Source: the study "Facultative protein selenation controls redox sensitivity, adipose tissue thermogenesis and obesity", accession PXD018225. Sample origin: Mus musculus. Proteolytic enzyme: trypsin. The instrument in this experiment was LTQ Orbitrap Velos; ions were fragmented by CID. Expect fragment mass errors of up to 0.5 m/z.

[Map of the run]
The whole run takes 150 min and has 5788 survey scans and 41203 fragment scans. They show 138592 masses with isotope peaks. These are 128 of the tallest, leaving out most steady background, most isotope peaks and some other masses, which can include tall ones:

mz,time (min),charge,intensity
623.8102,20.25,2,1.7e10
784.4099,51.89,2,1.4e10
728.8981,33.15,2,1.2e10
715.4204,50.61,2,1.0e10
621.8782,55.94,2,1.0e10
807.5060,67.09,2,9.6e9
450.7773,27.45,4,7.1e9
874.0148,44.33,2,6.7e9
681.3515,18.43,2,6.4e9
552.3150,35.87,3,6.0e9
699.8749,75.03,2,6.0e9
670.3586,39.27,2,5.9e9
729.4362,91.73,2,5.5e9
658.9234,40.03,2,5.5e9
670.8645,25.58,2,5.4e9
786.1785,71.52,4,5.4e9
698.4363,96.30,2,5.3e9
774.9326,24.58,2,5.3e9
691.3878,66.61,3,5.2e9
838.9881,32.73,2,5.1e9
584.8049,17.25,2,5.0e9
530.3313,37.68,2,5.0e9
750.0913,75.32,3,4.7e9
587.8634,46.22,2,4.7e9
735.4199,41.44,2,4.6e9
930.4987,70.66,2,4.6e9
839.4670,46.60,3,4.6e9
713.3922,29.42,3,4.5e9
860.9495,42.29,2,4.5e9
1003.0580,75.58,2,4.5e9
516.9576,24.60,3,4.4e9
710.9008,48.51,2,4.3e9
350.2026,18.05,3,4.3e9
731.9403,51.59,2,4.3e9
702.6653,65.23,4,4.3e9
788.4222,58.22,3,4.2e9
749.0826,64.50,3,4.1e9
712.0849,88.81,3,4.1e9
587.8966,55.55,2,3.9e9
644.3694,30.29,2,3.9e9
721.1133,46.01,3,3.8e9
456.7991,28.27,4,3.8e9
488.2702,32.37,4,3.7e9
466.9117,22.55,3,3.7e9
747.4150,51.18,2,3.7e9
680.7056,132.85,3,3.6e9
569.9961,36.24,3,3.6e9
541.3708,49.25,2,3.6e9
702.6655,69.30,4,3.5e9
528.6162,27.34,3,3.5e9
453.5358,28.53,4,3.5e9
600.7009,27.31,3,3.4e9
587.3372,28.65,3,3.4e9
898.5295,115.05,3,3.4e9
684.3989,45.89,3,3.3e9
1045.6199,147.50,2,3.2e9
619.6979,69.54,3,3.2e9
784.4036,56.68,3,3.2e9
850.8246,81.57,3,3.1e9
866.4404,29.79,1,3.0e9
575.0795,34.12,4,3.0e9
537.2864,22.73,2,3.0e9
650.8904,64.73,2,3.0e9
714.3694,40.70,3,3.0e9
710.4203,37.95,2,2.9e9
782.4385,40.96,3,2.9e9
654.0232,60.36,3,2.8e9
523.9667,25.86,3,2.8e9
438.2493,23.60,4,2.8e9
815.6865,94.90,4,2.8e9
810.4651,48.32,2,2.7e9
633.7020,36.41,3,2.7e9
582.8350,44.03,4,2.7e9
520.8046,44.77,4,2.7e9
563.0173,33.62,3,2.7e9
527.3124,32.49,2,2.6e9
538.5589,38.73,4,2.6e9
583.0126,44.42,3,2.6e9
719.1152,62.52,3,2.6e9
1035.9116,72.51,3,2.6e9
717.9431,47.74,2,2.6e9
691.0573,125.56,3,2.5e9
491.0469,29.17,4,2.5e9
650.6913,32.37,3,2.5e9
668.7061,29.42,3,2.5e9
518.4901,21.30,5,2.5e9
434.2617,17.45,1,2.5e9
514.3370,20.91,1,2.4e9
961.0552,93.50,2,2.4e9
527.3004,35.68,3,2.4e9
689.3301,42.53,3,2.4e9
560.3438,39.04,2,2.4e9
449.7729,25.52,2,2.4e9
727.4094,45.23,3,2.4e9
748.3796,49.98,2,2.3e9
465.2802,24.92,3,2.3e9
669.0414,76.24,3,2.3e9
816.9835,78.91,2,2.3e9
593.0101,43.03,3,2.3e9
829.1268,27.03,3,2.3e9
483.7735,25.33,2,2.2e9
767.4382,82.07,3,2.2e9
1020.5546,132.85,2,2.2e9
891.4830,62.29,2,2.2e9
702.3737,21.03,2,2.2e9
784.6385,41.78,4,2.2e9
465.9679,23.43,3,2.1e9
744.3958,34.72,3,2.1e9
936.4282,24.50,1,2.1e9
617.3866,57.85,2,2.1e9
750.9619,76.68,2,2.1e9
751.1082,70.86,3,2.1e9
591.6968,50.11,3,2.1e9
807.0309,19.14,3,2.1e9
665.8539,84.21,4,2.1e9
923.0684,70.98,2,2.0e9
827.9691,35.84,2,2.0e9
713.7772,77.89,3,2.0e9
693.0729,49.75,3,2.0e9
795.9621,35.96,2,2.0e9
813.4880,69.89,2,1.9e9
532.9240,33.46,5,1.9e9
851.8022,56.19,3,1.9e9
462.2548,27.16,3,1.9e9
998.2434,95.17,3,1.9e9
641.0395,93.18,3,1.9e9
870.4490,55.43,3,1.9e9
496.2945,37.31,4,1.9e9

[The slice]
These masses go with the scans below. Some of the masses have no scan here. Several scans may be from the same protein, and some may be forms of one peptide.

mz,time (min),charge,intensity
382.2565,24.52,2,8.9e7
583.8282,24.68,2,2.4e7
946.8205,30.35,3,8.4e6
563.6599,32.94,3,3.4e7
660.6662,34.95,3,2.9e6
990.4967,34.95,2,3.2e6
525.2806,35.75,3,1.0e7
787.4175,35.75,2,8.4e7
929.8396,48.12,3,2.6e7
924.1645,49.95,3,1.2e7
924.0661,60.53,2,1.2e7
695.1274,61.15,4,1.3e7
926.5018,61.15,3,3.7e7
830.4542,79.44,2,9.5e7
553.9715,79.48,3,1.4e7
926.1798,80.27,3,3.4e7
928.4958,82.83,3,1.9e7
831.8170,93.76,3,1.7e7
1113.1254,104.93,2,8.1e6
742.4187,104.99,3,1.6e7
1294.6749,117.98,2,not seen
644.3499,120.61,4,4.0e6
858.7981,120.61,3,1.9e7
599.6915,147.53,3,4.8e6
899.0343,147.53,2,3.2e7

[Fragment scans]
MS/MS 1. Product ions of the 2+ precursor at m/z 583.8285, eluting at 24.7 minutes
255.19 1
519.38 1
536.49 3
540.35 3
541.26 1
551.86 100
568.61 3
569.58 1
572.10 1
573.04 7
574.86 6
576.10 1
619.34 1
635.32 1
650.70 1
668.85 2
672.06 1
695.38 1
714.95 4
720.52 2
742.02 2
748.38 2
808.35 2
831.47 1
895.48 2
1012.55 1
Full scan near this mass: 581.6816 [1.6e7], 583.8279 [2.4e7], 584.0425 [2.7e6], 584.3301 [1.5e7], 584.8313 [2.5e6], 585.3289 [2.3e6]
Proposed sequence: (+229.16)-ELYIM(+15.99)PR (90%)
Matched peaks: precursor-H2O²⁺ = 574.86 | b4 = 748.38 | b5 = 895.48

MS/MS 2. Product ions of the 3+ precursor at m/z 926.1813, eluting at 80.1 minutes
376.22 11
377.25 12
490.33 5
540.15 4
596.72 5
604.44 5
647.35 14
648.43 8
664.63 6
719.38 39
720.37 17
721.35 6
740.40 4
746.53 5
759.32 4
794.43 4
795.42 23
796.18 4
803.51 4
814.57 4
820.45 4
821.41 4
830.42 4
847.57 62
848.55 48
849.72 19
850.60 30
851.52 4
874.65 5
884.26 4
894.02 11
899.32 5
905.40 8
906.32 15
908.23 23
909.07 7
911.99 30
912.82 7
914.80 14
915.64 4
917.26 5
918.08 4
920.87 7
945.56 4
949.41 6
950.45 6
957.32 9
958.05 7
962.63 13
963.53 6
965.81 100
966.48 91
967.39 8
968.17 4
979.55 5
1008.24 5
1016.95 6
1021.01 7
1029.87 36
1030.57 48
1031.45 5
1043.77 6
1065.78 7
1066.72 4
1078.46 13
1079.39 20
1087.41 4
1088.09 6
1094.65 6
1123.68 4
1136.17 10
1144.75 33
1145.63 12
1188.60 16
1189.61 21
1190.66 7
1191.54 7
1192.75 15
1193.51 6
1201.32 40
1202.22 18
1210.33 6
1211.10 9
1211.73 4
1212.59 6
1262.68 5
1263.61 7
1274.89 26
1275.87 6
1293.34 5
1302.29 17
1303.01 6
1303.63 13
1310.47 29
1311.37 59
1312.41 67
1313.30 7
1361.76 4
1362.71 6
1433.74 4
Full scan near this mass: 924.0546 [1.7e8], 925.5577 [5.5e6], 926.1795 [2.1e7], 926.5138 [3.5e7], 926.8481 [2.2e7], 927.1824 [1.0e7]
Proposed sequence: (+229.16)-FLNDTEELAVARPEDTVGTLK(+229.16) (99%)
Matched peaks: y1 = 376.22 | b1 = 377.25 | b2 = 490.33 | b3 = 604.44 | y4 = 647.35 | b4 = 719.38 | b4 isotope = 720.37 | y5 = 746.53 | b5 = 820.45 | y6 = 847.57 | b14²⁺ = 908.23 | y15²⁺ = 914.80 | y7-NH3 = 945.56 | b6 = 949.41 | y7 = 962.63 | y7 isotope = 963.53 | b15²⁺ = 965.81 | y17²⁺ = 1029.87 | b17²⁺ = 1065.78 | b7 = 1078.46 | b19²⁺ = 1144.75 | y9 = 1188.60 | b20²⁺ = 1201.32 | b9 = 1262.68 | b10 = 1361.76

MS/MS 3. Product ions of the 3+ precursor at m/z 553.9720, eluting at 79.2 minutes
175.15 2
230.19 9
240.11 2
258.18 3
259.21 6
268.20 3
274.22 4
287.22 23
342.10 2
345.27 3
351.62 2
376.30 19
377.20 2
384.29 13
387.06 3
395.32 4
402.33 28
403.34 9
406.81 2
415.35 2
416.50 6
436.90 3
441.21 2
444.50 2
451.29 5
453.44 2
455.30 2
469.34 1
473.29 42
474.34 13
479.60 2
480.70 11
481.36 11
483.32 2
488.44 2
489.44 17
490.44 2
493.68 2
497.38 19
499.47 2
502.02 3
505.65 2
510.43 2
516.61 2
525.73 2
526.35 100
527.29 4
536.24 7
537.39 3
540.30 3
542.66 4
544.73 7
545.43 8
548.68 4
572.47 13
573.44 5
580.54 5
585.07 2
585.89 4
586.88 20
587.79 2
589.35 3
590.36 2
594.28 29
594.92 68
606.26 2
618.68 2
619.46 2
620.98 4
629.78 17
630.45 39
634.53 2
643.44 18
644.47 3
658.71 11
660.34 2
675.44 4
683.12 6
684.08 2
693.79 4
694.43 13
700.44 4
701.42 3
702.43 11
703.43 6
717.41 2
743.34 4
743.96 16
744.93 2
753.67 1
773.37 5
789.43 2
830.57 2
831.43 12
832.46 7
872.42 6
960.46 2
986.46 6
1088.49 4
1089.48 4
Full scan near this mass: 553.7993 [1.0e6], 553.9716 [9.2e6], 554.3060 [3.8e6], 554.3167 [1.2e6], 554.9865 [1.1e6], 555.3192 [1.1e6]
Proposed sequence: (+229.16)-MDLLEEQVAGAVR (90%)
Matched peaks: y2 = 274.22 | y3 = 345.27 | y4-H2O = 384.29 | y4 = 402.33 | y4 isotope = 403.34 | y8²⁺ = 415.35 | y5 = 473.29 | y5 isotope = 474.34 | b6²⁺ = 480.70 | y6 = 572.47 | y6 isotope = 573.44 | b3 = 589.35 | b8²⁺ = 594.28 | b9²⁺ = 629.78 | b10²⁺ = 658.71 | y7 = 700.44 | b4 = 702.43 | b4 isotope = 703.43 | b5 = 831.43 | b5 isotope = 832.46 | b7 = 1088.49

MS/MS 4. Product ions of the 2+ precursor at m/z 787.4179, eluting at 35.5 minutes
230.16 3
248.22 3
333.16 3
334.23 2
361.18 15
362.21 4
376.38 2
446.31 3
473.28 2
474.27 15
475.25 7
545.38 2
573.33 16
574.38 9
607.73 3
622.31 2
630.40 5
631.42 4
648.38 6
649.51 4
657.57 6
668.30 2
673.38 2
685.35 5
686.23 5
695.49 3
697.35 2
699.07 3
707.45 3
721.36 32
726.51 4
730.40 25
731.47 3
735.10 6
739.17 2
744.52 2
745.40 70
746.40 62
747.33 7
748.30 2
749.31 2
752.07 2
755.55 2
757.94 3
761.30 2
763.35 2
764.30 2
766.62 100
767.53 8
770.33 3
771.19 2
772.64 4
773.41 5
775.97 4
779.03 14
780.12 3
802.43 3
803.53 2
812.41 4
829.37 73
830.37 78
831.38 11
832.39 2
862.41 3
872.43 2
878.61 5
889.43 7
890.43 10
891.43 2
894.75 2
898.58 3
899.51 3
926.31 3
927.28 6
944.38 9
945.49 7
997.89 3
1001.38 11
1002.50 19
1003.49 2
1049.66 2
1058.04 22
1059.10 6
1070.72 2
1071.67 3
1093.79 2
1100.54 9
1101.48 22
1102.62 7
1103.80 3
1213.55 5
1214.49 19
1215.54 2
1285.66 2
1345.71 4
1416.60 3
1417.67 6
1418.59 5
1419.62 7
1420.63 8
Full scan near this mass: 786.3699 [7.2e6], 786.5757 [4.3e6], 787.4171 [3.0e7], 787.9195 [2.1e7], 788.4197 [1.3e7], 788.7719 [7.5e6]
Proposed sequence: (+229.16)-MIVGN(+0.98)GSPNLARD (98%)
Matched peaks: a1 = 333.16 | y3 or b1 = 361.18 | a2 = 446.31 | y4 or b2 = 474.27 | a3 = 545.38 | b3 = 573.33 | b4 = 630.40 | y6-NH3 = 668.30 | y6 = 685.35 | b12²⁺ = 721.36 | b5 = 745.40 | b6 = 802.43 | y8-NH3 = 812.41 | y8 = 829.37 | b7-NH3 = 872.43 | b7 = 889.43 | y9-H2O = 926.31 | y9 = 944.38 | y10 = 1001.38 | y11 or b9 = 1100.54

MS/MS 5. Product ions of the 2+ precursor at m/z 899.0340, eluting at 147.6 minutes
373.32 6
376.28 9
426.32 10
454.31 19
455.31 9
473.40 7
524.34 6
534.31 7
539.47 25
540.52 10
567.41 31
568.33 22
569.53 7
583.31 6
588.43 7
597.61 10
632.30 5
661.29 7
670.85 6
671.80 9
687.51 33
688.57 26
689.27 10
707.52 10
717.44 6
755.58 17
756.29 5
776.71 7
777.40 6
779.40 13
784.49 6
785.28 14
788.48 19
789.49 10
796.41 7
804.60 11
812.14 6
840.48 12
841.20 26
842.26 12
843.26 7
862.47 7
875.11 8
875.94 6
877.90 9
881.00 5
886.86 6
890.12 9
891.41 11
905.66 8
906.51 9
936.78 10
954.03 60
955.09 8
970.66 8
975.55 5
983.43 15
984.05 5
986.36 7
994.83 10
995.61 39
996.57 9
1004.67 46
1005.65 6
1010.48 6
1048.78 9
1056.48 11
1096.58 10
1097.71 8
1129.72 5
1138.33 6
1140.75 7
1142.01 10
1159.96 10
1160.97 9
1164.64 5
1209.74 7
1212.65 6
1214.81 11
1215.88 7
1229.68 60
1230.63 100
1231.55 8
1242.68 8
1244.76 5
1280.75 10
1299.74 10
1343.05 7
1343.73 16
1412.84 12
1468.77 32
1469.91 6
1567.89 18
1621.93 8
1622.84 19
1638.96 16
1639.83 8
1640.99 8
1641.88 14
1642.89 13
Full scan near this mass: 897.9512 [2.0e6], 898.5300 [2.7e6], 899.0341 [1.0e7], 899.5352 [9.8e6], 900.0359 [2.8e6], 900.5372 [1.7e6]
Proposed sequence: (+229.16)-VSTALSC(+125.05)LLGLPLR (90%)
Matched peaks: b4 = 588.43 | b6 = 788.48 | b6 isotope = 789.49 | precursor-H2O²⁺ = 890.12 | y9 = 1096.58 | y9 isotope = 1097.71 | b8 = 1129.72 | y10 = 1209.74 | b9 = 1242.68 | y11 = 1280.75 | b10 = 1299.74 | b11 = 1412.84 | y13 = 1468.77 | y13 isotope = 1469.91 | b13 = 1622.84

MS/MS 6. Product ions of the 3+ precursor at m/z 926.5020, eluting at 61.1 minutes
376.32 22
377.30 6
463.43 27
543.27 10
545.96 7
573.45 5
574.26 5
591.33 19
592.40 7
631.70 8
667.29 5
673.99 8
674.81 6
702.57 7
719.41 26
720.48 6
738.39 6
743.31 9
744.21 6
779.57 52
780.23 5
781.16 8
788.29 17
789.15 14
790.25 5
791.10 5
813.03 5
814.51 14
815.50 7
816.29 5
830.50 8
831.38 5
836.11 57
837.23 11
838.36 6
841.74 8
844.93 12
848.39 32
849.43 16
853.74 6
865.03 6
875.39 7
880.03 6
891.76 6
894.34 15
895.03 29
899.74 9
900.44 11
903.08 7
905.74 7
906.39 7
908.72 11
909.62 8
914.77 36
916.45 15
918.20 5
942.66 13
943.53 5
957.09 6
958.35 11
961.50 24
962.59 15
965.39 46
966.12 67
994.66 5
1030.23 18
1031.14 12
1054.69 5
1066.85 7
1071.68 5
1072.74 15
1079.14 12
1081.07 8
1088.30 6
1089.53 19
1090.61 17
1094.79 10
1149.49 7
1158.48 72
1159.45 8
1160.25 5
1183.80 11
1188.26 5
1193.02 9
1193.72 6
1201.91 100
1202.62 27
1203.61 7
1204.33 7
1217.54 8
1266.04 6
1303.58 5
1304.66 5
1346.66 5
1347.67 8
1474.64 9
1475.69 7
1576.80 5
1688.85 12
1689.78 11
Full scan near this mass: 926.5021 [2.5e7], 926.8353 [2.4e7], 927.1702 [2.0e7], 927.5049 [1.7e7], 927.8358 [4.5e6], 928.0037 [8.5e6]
Proposed sequence: (+229.16)-EALSLAQM(+15.99)QEQTLQLEQQSK(+229.16) (99%)
Matched peaks: y1 = 376.32 | y1 isotope = 377.30 | b3 = 543.27 | y3-NH3 = 574.26 | y3 = 591.33 | y3 isotope = 592.40 | b10²⁺ = 673.99 | y4 = 719.41 | y4 isotope = 720.48 | b5 = 743.31 | b5 isotope = 744.21 | b12-H2O²⁺ = 779.57 | y11²⁺ = 781.16 | b12²⁺ = 788.29 | b6 = 814.51 | b6 isotope = 815.50 | y5-H2O = 830.50 | b13-H2O²⁺ or y12-H2O²⁺ = 836.11 | y12²⁺ or b13²⁺ = 844.93 | y5 = 848.39 | y5 isotope = 849.43 | b14-H2O²⁺ or b14-NH3²⁺ = 900.44 | y6 = 961.50 | y6 isotope = 962.59 | b15²⁺ = 965.39 | b16²⁺ = 1030.23 | y7 or b8 = 1089.53 | b18²⁺ = 1158.48 | b19-H2O²⁺ or b19-NH3²⁺ = 1193.02 | b19²⁺ = 1201.91 | y8 = 1202.62 | y8 isotope = 1203.61 | b9 = 1217.54 | b10 = 1346.66 | b11 = 1474.64 | b11 isotope = 1475.69 | y12 or b13 = 1688.85

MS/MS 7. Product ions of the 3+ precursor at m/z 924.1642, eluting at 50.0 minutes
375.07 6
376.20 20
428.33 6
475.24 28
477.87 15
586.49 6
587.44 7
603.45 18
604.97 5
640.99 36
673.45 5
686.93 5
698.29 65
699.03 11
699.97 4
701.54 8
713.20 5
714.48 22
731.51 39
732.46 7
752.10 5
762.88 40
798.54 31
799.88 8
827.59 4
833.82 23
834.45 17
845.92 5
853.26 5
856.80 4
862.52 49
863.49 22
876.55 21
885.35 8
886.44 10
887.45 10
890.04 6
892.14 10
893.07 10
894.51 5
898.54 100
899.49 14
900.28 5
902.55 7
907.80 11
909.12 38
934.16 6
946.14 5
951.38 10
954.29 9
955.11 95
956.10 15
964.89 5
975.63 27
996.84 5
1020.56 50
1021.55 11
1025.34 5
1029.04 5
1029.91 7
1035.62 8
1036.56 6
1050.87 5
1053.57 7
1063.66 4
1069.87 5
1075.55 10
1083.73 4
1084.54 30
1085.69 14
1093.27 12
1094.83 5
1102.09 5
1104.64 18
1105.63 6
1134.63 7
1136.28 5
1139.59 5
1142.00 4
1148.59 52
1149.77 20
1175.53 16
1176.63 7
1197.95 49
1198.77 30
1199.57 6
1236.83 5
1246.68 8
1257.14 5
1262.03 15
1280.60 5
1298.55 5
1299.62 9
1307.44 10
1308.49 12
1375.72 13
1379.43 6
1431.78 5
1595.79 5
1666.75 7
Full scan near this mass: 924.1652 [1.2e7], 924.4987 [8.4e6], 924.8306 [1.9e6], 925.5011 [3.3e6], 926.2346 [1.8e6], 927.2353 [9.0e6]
Proposed sequence: (+229.16)-K(+229.16)NPGVGN(-17.03)GDDEAAELMQQVK(+229.16) (70%)
Matched peaks: y1 = 376.20 | b4²⁺ = 428.33 | y2 = 475.24 | b5²⁺ = 477.87 | y3-NH3 = 586.49 | b1 = 587.44 | y3 = 603.45 | b9²⁺ = 640.99 | a2 = 673.45 | b10²⁺ = 698.29 | b2 = 701.54 | y4-NH3 = 714.48 | y4 = 731.51 | y4 isotope = 732.46 | b11²⁺ = 762.88 | b3 or b12²⁺ = 798.54 | a4 = 827.59 | b13²⁺ = 833.82 | y5 = 862.52 | y5 isotope = 863.49 | b14²⁺ = 898.54 | y15²⁺ = 909.12 | b15²⁺ = 955.11 | y6 = 975.63 | b16²⁺ = 1020.56 | y18²⁺ = 1035.62 | b17-H2O²⁺ = 1075.55 | b17²⁺ = 1084.54 | y7 = 1104.64 | y7 isotope = 1105.63 | b18-H2O²⁺ = 1139.59 | b18²⁺ = 1148.59 | b19²⁺ = 1197.95 | y9 = 1246.68 | b9 = 1280.60 | y10 = 1375.72 | b12 = 1595.79 | b13 = 1666.75

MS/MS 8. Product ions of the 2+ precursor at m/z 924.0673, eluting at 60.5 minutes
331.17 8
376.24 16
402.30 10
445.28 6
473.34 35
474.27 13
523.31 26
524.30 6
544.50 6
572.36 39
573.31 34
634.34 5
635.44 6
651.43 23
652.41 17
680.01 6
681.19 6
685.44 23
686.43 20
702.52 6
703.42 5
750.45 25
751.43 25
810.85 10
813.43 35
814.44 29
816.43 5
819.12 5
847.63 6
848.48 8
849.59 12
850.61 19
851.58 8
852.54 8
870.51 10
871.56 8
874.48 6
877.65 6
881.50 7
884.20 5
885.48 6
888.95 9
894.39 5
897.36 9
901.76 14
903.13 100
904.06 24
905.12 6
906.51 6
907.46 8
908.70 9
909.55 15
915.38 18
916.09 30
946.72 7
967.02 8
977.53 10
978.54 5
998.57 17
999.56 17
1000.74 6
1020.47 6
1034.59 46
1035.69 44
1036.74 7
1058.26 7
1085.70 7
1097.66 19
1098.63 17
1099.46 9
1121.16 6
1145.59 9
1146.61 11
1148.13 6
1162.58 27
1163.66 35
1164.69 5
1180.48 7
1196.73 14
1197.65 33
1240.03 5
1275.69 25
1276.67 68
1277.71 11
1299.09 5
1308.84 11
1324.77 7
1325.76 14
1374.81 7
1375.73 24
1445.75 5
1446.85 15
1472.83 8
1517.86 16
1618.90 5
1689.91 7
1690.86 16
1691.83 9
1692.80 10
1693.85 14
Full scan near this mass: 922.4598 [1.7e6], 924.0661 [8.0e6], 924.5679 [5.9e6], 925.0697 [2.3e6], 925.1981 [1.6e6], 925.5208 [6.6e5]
Proposed sequence: (+229.16)-TAAVLQGQVVQFK(+229.16) (99%)
Matched peaks: b1 = 331.17 | y1 = 376.24 | b2 = 402.30 | a3 = 445.28 | b3 = 473.34 | b3 isotope = 474.27 | y2 = 523.31 | y2 isotope = 524.30 | b4 = 572.36 | y3-NH3 = 634.34 | y3 = 651.43 | b5 = 685.44 | y4 = 750.45 | b6 = 813.43 | y5 = 849.59 | b7-H2O = 852.54 | b7 = 870.51 | y6 = 977.53 | y6 isotope = 978.54 | b8 = 998.57 | y7 = 1034.59 | b9 = 1097.66 | b9 isotope = 1098.63 | y8-NH3 = 1145.59 | y8 = 1162.58 | b10 = 1196.73 | y9 = 1275.69 | b11 = 1324.77 | y10 = 1374.81 | y11 = 1445.75

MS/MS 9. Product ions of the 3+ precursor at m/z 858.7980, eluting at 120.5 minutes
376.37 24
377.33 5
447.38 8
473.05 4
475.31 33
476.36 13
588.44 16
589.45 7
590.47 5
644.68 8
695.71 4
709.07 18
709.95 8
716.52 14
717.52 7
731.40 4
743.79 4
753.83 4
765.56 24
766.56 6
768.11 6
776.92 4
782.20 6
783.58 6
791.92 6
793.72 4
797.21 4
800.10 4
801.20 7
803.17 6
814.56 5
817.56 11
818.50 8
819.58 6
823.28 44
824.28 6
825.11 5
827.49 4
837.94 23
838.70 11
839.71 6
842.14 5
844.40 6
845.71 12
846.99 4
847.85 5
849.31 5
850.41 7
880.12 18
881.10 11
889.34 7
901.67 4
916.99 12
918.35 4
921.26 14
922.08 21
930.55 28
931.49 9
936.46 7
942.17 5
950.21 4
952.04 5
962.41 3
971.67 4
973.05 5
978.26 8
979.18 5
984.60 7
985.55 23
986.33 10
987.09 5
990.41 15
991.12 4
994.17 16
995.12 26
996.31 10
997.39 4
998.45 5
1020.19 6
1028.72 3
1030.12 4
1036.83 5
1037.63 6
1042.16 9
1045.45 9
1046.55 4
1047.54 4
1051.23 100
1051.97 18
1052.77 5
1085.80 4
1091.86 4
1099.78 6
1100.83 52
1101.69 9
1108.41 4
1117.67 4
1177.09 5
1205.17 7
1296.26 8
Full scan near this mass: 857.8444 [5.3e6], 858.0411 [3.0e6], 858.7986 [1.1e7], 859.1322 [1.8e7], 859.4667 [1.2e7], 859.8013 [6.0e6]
Proposed sequence: (+229.16)-IPHFGYC(+125.05)DEIDLTQLVK(+229.16) (99%)
Matched peaks: y1 = 376.37 | y1 isotope = 377.33 | y2 = 475.31 | y2 isotope = 476.36 | y3 = 588.44 | y3 isotope = 589.45 | y9²⁺ or b8²⁺ = 644.68 | b9²⁺ = 709.07 | y4 = 716.52 | y4 isotope = 717.52 | b10²⁺ = 765.56 | y5 = 817.56 | b11²⁺ = 823.28 | y13-H2O²⁺ = 916.99 | y6 = 930.55 | y6 isotope = 931.49 | b14²⁺ = 994.17

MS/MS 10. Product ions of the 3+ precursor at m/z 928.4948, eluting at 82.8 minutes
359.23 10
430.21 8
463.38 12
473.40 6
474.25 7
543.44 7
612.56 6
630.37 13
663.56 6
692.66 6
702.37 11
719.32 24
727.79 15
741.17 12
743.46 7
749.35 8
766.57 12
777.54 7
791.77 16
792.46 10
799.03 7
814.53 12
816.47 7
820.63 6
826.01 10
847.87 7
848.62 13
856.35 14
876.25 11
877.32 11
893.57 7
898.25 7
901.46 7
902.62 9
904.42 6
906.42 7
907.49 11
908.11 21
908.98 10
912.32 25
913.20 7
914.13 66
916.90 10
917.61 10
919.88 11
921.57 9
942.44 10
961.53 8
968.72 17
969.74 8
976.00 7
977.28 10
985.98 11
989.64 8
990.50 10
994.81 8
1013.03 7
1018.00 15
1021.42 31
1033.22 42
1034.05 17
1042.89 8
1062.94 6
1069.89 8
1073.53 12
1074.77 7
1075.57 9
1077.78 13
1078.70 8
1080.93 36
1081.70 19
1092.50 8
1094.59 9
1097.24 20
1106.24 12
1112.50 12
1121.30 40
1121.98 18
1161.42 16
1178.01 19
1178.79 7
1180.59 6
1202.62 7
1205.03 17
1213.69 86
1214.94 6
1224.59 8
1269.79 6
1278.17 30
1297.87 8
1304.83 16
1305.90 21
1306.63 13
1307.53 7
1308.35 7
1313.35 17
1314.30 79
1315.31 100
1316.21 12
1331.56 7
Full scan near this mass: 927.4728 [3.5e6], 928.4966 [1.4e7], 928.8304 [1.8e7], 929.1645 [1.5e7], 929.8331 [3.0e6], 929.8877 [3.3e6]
Proposed sequence: no confident match

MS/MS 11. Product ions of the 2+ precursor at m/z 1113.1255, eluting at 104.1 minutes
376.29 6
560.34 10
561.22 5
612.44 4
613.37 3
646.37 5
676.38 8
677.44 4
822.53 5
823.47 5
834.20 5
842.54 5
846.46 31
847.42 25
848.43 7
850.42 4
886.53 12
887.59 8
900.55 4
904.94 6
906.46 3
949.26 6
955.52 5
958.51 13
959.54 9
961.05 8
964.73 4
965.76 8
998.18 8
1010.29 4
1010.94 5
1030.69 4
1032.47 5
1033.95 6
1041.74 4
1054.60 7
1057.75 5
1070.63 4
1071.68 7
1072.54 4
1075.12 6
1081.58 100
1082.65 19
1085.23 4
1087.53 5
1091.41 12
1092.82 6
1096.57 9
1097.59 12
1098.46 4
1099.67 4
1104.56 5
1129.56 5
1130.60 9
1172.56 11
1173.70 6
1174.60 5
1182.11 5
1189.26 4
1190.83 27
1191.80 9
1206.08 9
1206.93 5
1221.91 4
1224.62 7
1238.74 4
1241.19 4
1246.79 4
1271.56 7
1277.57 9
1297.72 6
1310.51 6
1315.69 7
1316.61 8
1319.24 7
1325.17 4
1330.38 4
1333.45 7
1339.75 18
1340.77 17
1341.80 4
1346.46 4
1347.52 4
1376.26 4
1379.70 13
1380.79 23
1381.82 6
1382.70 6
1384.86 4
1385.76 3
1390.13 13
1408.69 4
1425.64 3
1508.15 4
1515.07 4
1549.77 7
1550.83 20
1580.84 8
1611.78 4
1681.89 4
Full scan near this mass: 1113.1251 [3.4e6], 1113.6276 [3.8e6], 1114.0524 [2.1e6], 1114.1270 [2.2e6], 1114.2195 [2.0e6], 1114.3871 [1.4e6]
Proposed sequence: (+229.16)-VM(+15.99)AEPIPLPADPMELK(+229.16) (90%)
Matched peaks: y1 = 376.29 | b4 = 676.38 | b4 isotope = 677.44 | y5 = 846.46 | b6 = 886.53 | b6 isotope = 887.59 | a7 = 955.52 | y7 = 1032.47 | b8 = 1096.57 | y8 = 1129.56 | y9-H2O = 1224.62 | y10 = 1339.75 | y10 isotope = 1340.77 | b11 = 1379.70 | y12 = 1549.77

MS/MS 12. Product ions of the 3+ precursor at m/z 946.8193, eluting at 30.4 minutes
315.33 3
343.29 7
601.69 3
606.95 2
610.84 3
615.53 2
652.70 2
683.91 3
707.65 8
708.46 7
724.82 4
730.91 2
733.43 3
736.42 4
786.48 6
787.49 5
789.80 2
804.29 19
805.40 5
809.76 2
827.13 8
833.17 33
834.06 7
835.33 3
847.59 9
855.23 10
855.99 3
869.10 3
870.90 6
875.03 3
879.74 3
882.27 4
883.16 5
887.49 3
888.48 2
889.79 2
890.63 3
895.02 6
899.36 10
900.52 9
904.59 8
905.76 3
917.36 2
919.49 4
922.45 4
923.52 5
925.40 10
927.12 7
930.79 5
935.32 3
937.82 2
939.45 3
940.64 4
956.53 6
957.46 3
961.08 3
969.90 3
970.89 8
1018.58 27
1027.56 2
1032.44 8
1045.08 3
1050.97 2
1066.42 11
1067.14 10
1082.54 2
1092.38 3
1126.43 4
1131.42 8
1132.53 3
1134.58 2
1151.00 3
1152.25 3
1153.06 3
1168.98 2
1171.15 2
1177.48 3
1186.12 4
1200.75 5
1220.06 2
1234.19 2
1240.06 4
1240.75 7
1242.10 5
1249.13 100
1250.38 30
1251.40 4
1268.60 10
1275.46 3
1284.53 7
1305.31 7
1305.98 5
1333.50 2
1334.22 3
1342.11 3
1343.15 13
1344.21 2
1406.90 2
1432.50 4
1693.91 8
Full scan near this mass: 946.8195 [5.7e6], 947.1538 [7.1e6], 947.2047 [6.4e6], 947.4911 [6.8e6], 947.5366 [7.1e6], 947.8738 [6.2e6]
Proposed sequence: (+229.16)-DGQQGAIGPPGPQGEQGAEGAPAAPVPR (75%)
Matched peaks: b6 = 786.48 | y9 = 835.33 | b7 = 899.36 | b8-NH3 = 939.45 | b8 = 956.53 | b8 isotope = 957.46 | b21²⁺ = 1066.42

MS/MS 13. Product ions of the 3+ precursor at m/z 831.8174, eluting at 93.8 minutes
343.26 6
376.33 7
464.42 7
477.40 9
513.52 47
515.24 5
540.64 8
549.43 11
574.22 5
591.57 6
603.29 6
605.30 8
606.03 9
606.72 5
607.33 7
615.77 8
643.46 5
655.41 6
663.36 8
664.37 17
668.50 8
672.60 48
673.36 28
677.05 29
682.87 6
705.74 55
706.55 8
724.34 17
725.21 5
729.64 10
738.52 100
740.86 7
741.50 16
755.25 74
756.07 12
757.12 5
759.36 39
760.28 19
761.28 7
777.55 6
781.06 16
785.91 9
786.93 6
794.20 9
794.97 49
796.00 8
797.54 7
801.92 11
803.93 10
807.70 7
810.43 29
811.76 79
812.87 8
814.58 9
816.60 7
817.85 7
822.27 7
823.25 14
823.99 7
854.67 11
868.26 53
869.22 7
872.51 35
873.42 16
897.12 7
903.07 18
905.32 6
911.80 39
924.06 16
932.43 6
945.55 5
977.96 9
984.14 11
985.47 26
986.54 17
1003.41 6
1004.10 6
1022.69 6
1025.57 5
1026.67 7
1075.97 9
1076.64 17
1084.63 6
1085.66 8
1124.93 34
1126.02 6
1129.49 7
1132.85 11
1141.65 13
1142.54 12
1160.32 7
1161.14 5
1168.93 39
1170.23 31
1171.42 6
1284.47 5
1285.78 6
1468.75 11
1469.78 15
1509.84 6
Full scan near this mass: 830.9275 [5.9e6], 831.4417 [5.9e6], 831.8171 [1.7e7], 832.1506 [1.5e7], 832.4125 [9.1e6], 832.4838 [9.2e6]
Proposed sequence: (+229.16)-LVSRPQDALE(+14.02)GVILSPSLEAR (90%)
Matched peaks: b1 = 343.26 | b7²⁺ = 513.52 | y6 = 672.60 | b10²⁺ = 677.05 | b11²⁺ = 705.74 | y7-H2O = 741.50 | b12²⁺ = 755.25 | y7 = 759.36 | y7 isotope = 760.28 | b13²⁺ = 811.76 | b14²⁺ = 868.26 | y8 = 872.51 | y8 isotope = 873.42 | b15²⁺ = 911.80 | y9 = 985.47 | y9 isotope = 986.54 | b7 = 1025.57 | y19²⁺ = 1026.67 | y20²⁺ = 1075.97 | y10 = 1084.63 | b19²⁺ = 1124.93 | y11 = 1141.65 | b20²⁺ = 1160.32 | y14 = 1468.75

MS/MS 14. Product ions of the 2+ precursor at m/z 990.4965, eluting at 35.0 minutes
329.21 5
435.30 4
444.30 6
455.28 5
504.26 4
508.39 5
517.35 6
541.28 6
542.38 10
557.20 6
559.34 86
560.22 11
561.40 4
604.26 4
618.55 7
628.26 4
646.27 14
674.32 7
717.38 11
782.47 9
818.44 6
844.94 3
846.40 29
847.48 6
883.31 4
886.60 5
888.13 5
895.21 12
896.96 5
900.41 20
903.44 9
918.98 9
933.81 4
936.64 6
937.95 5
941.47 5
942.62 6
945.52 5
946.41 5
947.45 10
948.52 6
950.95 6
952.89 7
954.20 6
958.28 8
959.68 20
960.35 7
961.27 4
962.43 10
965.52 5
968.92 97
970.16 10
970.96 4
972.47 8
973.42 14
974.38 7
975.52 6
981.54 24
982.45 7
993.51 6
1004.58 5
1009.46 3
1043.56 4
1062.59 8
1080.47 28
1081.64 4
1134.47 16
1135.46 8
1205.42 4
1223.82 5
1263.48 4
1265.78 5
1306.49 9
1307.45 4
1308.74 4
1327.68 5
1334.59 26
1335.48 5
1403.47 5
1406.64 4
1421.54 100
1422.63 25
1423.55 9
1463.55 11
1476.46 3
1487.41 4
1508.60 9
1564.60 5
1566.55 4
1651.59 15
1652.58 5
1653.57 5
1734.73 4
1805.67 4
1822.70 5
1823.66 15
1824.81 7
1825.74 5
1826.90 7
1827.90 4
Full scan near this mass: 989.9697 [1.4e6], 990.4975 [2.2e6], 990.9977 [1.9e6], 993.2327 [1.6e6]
Proposed sequence: (+229.16)-VSTEAEFSPEDSPSIR (99%)
Matched peaks: b1 = 329.21 | y4-NH3 = 455.28 | b3 = 517.35 | y5-H2O = 541.28 | y5 = 559.34 | y5 isotope = 560.22 | b4-H2O = 628.26 | b4 = 646.27 | y6 = 674.32 | b5 = 717.38 | a6 = 818.44 | b6 = 846.40 | b6 isotope = 847.48 | y8-NH3 = 883.31 | y8 = 900.41 | a7 = 965.52 | precursor-H2O²⁺ = 981.54 | b7 = 993.51 | b8-H2O = 1062.59 | b8 = 1080.47 | b8 isotope = 1081.64 | y10 = 1134.47 | y10 isotope = 1135.46 | y11 = 1263.48 | b10 = 1306.49 | b10 isotope = 1307.45 | y12 = 1334.59 | y12 isotope = 1335.48 | b11 = 1421.54 | b11 isotope = 1422.63 | y13 = 1463.55 | b12 = 1508.60 | y14 = 1564.60 | y15 = 1651.59 | y15 isotope = 1652.58 | b15 = 1805.67

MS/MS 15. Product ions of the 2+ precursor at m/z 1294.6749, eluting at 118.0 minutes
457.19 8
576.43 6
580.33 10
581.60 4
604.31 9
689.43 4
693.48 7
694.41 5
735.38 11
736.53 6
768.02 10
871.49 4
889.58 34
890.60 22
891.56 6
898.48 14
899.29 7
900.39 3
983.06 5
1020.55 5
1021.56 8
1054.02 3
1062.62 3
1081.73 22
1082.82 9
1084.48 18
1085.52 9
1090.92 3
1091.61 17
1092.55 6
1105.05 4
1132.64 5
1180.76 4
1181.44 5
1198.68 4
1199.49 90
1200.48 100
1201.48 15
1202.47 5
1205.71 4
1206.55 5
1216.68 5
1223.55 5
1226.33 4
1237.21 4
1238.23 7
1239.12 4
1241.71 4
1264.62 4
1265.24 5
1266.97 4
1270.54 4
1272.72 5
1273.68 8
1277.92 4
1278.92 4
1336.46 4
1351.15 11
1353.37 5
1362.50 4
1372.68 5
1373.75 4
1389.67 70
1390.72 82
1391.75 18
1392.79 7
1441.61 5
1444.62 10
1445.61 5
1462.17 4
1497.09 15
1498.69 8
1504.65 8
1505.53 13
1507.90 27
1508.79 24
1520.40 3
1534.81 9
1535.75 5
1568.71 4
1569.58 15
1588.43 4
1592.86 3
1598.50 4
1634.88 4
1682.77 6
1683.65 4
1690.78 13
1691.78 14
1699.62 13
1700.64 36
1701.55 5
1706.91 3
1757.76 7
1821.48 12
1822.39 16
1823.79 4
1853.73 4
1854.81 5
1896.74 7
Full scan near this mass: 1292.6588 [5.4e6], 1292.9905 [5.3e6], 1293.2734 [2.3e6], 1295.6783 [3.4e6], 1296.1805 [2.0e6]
Proposed sequence: (+229.16)-VQFMYGEDPSNAMPVIFGK(+229.16) (99%)
Matched peaks: b2 = 457.19 | a3 = 576.43 | y3 = 580.33 | b3 = 604.31 | y4 = 693.48 | b4 = 735.38 | b4 isotope = 736.53 | y6-H2O = 871.49 | y6 = 889.58 | y6 isotope = 890.60 | b5 = 898.48 | b5 isotope = 899.29 | y7 = 1020.55 | b7 = 1084.48 | b7 isotope = 1085.52 | y8 = 1091.61 | y8 isotope = 1092.55 | b8-H2O = 1181.44 | b8 = 1199.49 | y9 = 1205.71 | y11-NH3 = 1372.68 | y11-NH3 isotope = 1373.75 | y11 = 1389.67 | b12 = 1568.71 | b13-NH3 = 1682.77 | b13-NH3 isotope = 1683.65 | y14 = 1690.78 | y14 isotope = 1691.78 | b13 = 1699.62

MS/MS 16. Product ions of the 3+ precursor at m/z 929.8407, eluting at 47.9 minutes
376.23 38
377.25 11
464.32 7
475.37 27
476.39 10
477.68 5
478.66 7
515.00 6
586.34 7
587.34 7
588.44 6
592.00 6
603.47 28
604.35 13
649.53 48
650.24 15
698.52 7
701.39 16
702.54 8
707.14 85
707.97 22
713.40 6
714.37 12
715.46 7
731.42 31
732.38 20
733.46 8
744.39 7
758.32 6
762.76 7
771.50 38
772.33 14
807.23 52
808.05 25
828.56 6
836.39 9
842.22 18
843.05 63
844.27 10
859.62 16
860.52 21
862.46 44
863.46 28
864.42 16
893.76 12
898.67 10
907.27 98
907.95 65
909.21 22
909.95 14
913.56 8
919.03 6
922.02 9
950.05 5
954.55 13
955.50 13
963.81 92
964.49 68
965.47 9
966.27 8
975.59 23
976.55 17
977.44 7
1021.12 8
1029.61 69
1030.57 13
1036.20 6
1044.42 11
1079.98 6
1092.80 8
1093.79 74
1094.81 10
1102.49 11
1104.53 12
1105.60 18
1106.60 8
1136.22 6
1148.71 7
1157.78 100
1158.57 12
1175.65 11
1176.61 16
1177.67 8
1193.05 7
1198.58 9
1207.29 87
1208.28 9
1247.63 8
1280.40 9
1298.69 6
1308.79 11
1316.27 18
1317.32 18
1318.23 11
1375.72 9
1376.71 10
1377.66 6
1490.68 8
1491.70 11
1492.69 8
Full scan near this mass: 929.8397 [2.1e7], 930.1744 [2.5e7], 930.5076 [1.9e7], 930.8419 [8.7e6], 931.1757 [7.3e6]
Proposed sequence: (+229.16)-K(+229.16)NPGVGNGDDEAAELMQQVK(+229.16) (99%)
Matched peaks: y1 = 376.23 | y1 isotope = 377.25 | y2 = 475.37 | y2 isotope = 476.39 | y3-NH3 = 586.34 | b8²⁺ = 592.00 | y3 = 603.47 | y3 isotope = 604.35 | b9²⁺ = 649.53 | b2 = 701.39 | b2 isotope = 702.54 | b10²⁺ = 707.14 | y4-H2O = 713.40 | y4 = 731.42 | b11²⁺ = 771.50 | b12²⁺ = 807.23 | y5 = 862.46 | y5 isotope = 863.46 | b14²⁺ = 907.27 | b5 = 954.55 | b15²⁺ = 963.81 | y6 = 975.59 | y6 isotope = 976.55 | y7 = 1104.53 | y8 = 1175.65 | y10 = 1375.72 | y11 = 1490.68

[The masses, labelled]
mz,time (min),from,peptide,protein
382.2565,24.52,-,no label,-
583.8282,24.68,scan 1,(+229.16)-ELYIM(+15.99)PR,Surf1
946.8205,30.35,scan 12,(+229.16)-DGQQGAIGPPGPQGEQGAEGAPAAPVPR (uncertain),"Emilin1, if the peptide is right"
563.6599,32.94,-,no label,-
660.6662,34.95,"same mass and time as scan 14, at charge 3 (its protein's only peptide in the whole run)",(+229.16)-VSTEAEFSPEDSPSIR,Pik3ap1 (rests on one peptide)
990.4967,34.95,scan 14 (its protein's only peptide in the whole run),(+229.16)-VSTEAEFSPEDSPSIR,Pik3ap1 (rests on one peptide)
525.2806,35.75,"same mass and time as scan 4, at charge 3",(+229.16)-MIVGN(+0.98)GSPNLARD,Gpat3
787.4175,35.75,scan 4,(+229.16)-MIVGN(+0.98)GSPNLARD,Gpat3
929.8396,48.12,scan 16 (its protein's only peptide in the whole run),(+229.16)-K(+229.16)NPGVGNGDDEAAELMQQVK(+229.16),Mapre1 (rests on one peptide)
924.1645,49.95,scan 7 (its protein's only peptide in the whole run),(+229.16)-K(+229.16)NPGVGN(-17.03)GDDEAAELMQQVK(+229.16) (uncertain),"Mapre1, if the peptide is right (rests on one peptide)"
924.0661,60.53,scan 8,(+229.16)-TAAVLQGQVVQFK(+229.16),Dbt
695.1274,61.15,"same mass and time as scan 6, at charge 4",(+229.16)-EALSLAQM(+15.99)QEQTLQLEQQSK(+229.16),Atad3a
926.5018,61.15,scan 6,(+229.16)-EALSLAQM(+15.99)QEQTLQLEQQSK(+229.16),Atad3a
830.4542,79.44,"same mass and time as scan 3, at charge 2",(+229.16)-MDLLEEQVAGAVR,Emilin1
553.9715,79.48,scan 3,(+229.16)-MDLLEEQVAGAVR,Emilin1
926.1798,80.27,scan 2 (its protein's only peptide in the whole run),(+229.16)-FLNDTEELAVARPEDTVGTLK(+229.16),Tmub2 (rests on one peptide)
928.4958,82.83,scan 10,no label,-
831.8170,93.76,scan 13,(+229.16)-LVSRPQDALE(+14.02)GVILSPSLEAR,Atad3a
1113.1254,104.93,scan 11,(+229.16)-VM(+15.99)AEPIPLPADPMELK(+229.16),Surf1
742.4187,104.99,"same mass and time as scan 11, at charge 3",(+229.16)-VM(+15.99)AEPIPLPADPMELK(+229.16),Surf1
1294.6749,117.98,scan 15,(+229.16)-VQFMYGEDPSNAMPVIFGK(+229.16),Dock7
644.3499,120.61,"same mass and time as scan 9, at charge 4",(+229.16)-IPHFGYC(+125.05)DEIDLTQLVK(+229.16),Dbt
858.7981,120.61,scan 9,(+229.16)-IPHFGYC(+125.05)DEIDLTQLVK(+229.16),Dbt
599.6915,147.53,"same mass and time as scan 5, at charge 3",(+229.16)-VSTALSC(+125.05)LLGLPLR,RtcA
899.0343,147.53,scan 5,(+229.16)-VSTALSC(+125.05)LLGLPLR,RtcA

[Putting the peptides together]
- Scans 1 and 11: 2 peptides of Surfeit locus protein 1 (Surf1, P09925). These scans cover residues 105-120 and 138-144 of its 306 residues.
- Scans 6 and 13: 2 peptides of ATPase family AAA domain-containing protein 3A (Atad3a, Q925I1). These scans cover residues 72-91 and 306-326 of its 591 residues.
- Scans 8 and 9: 2 peptides of Lipoamide acyltransferase component of branched-chain alpha-keto acid dehydrogenase complex, mitochondrial (Dbt, P53395). These scans cover residues 56-68 and 273-289 of its 482 residues.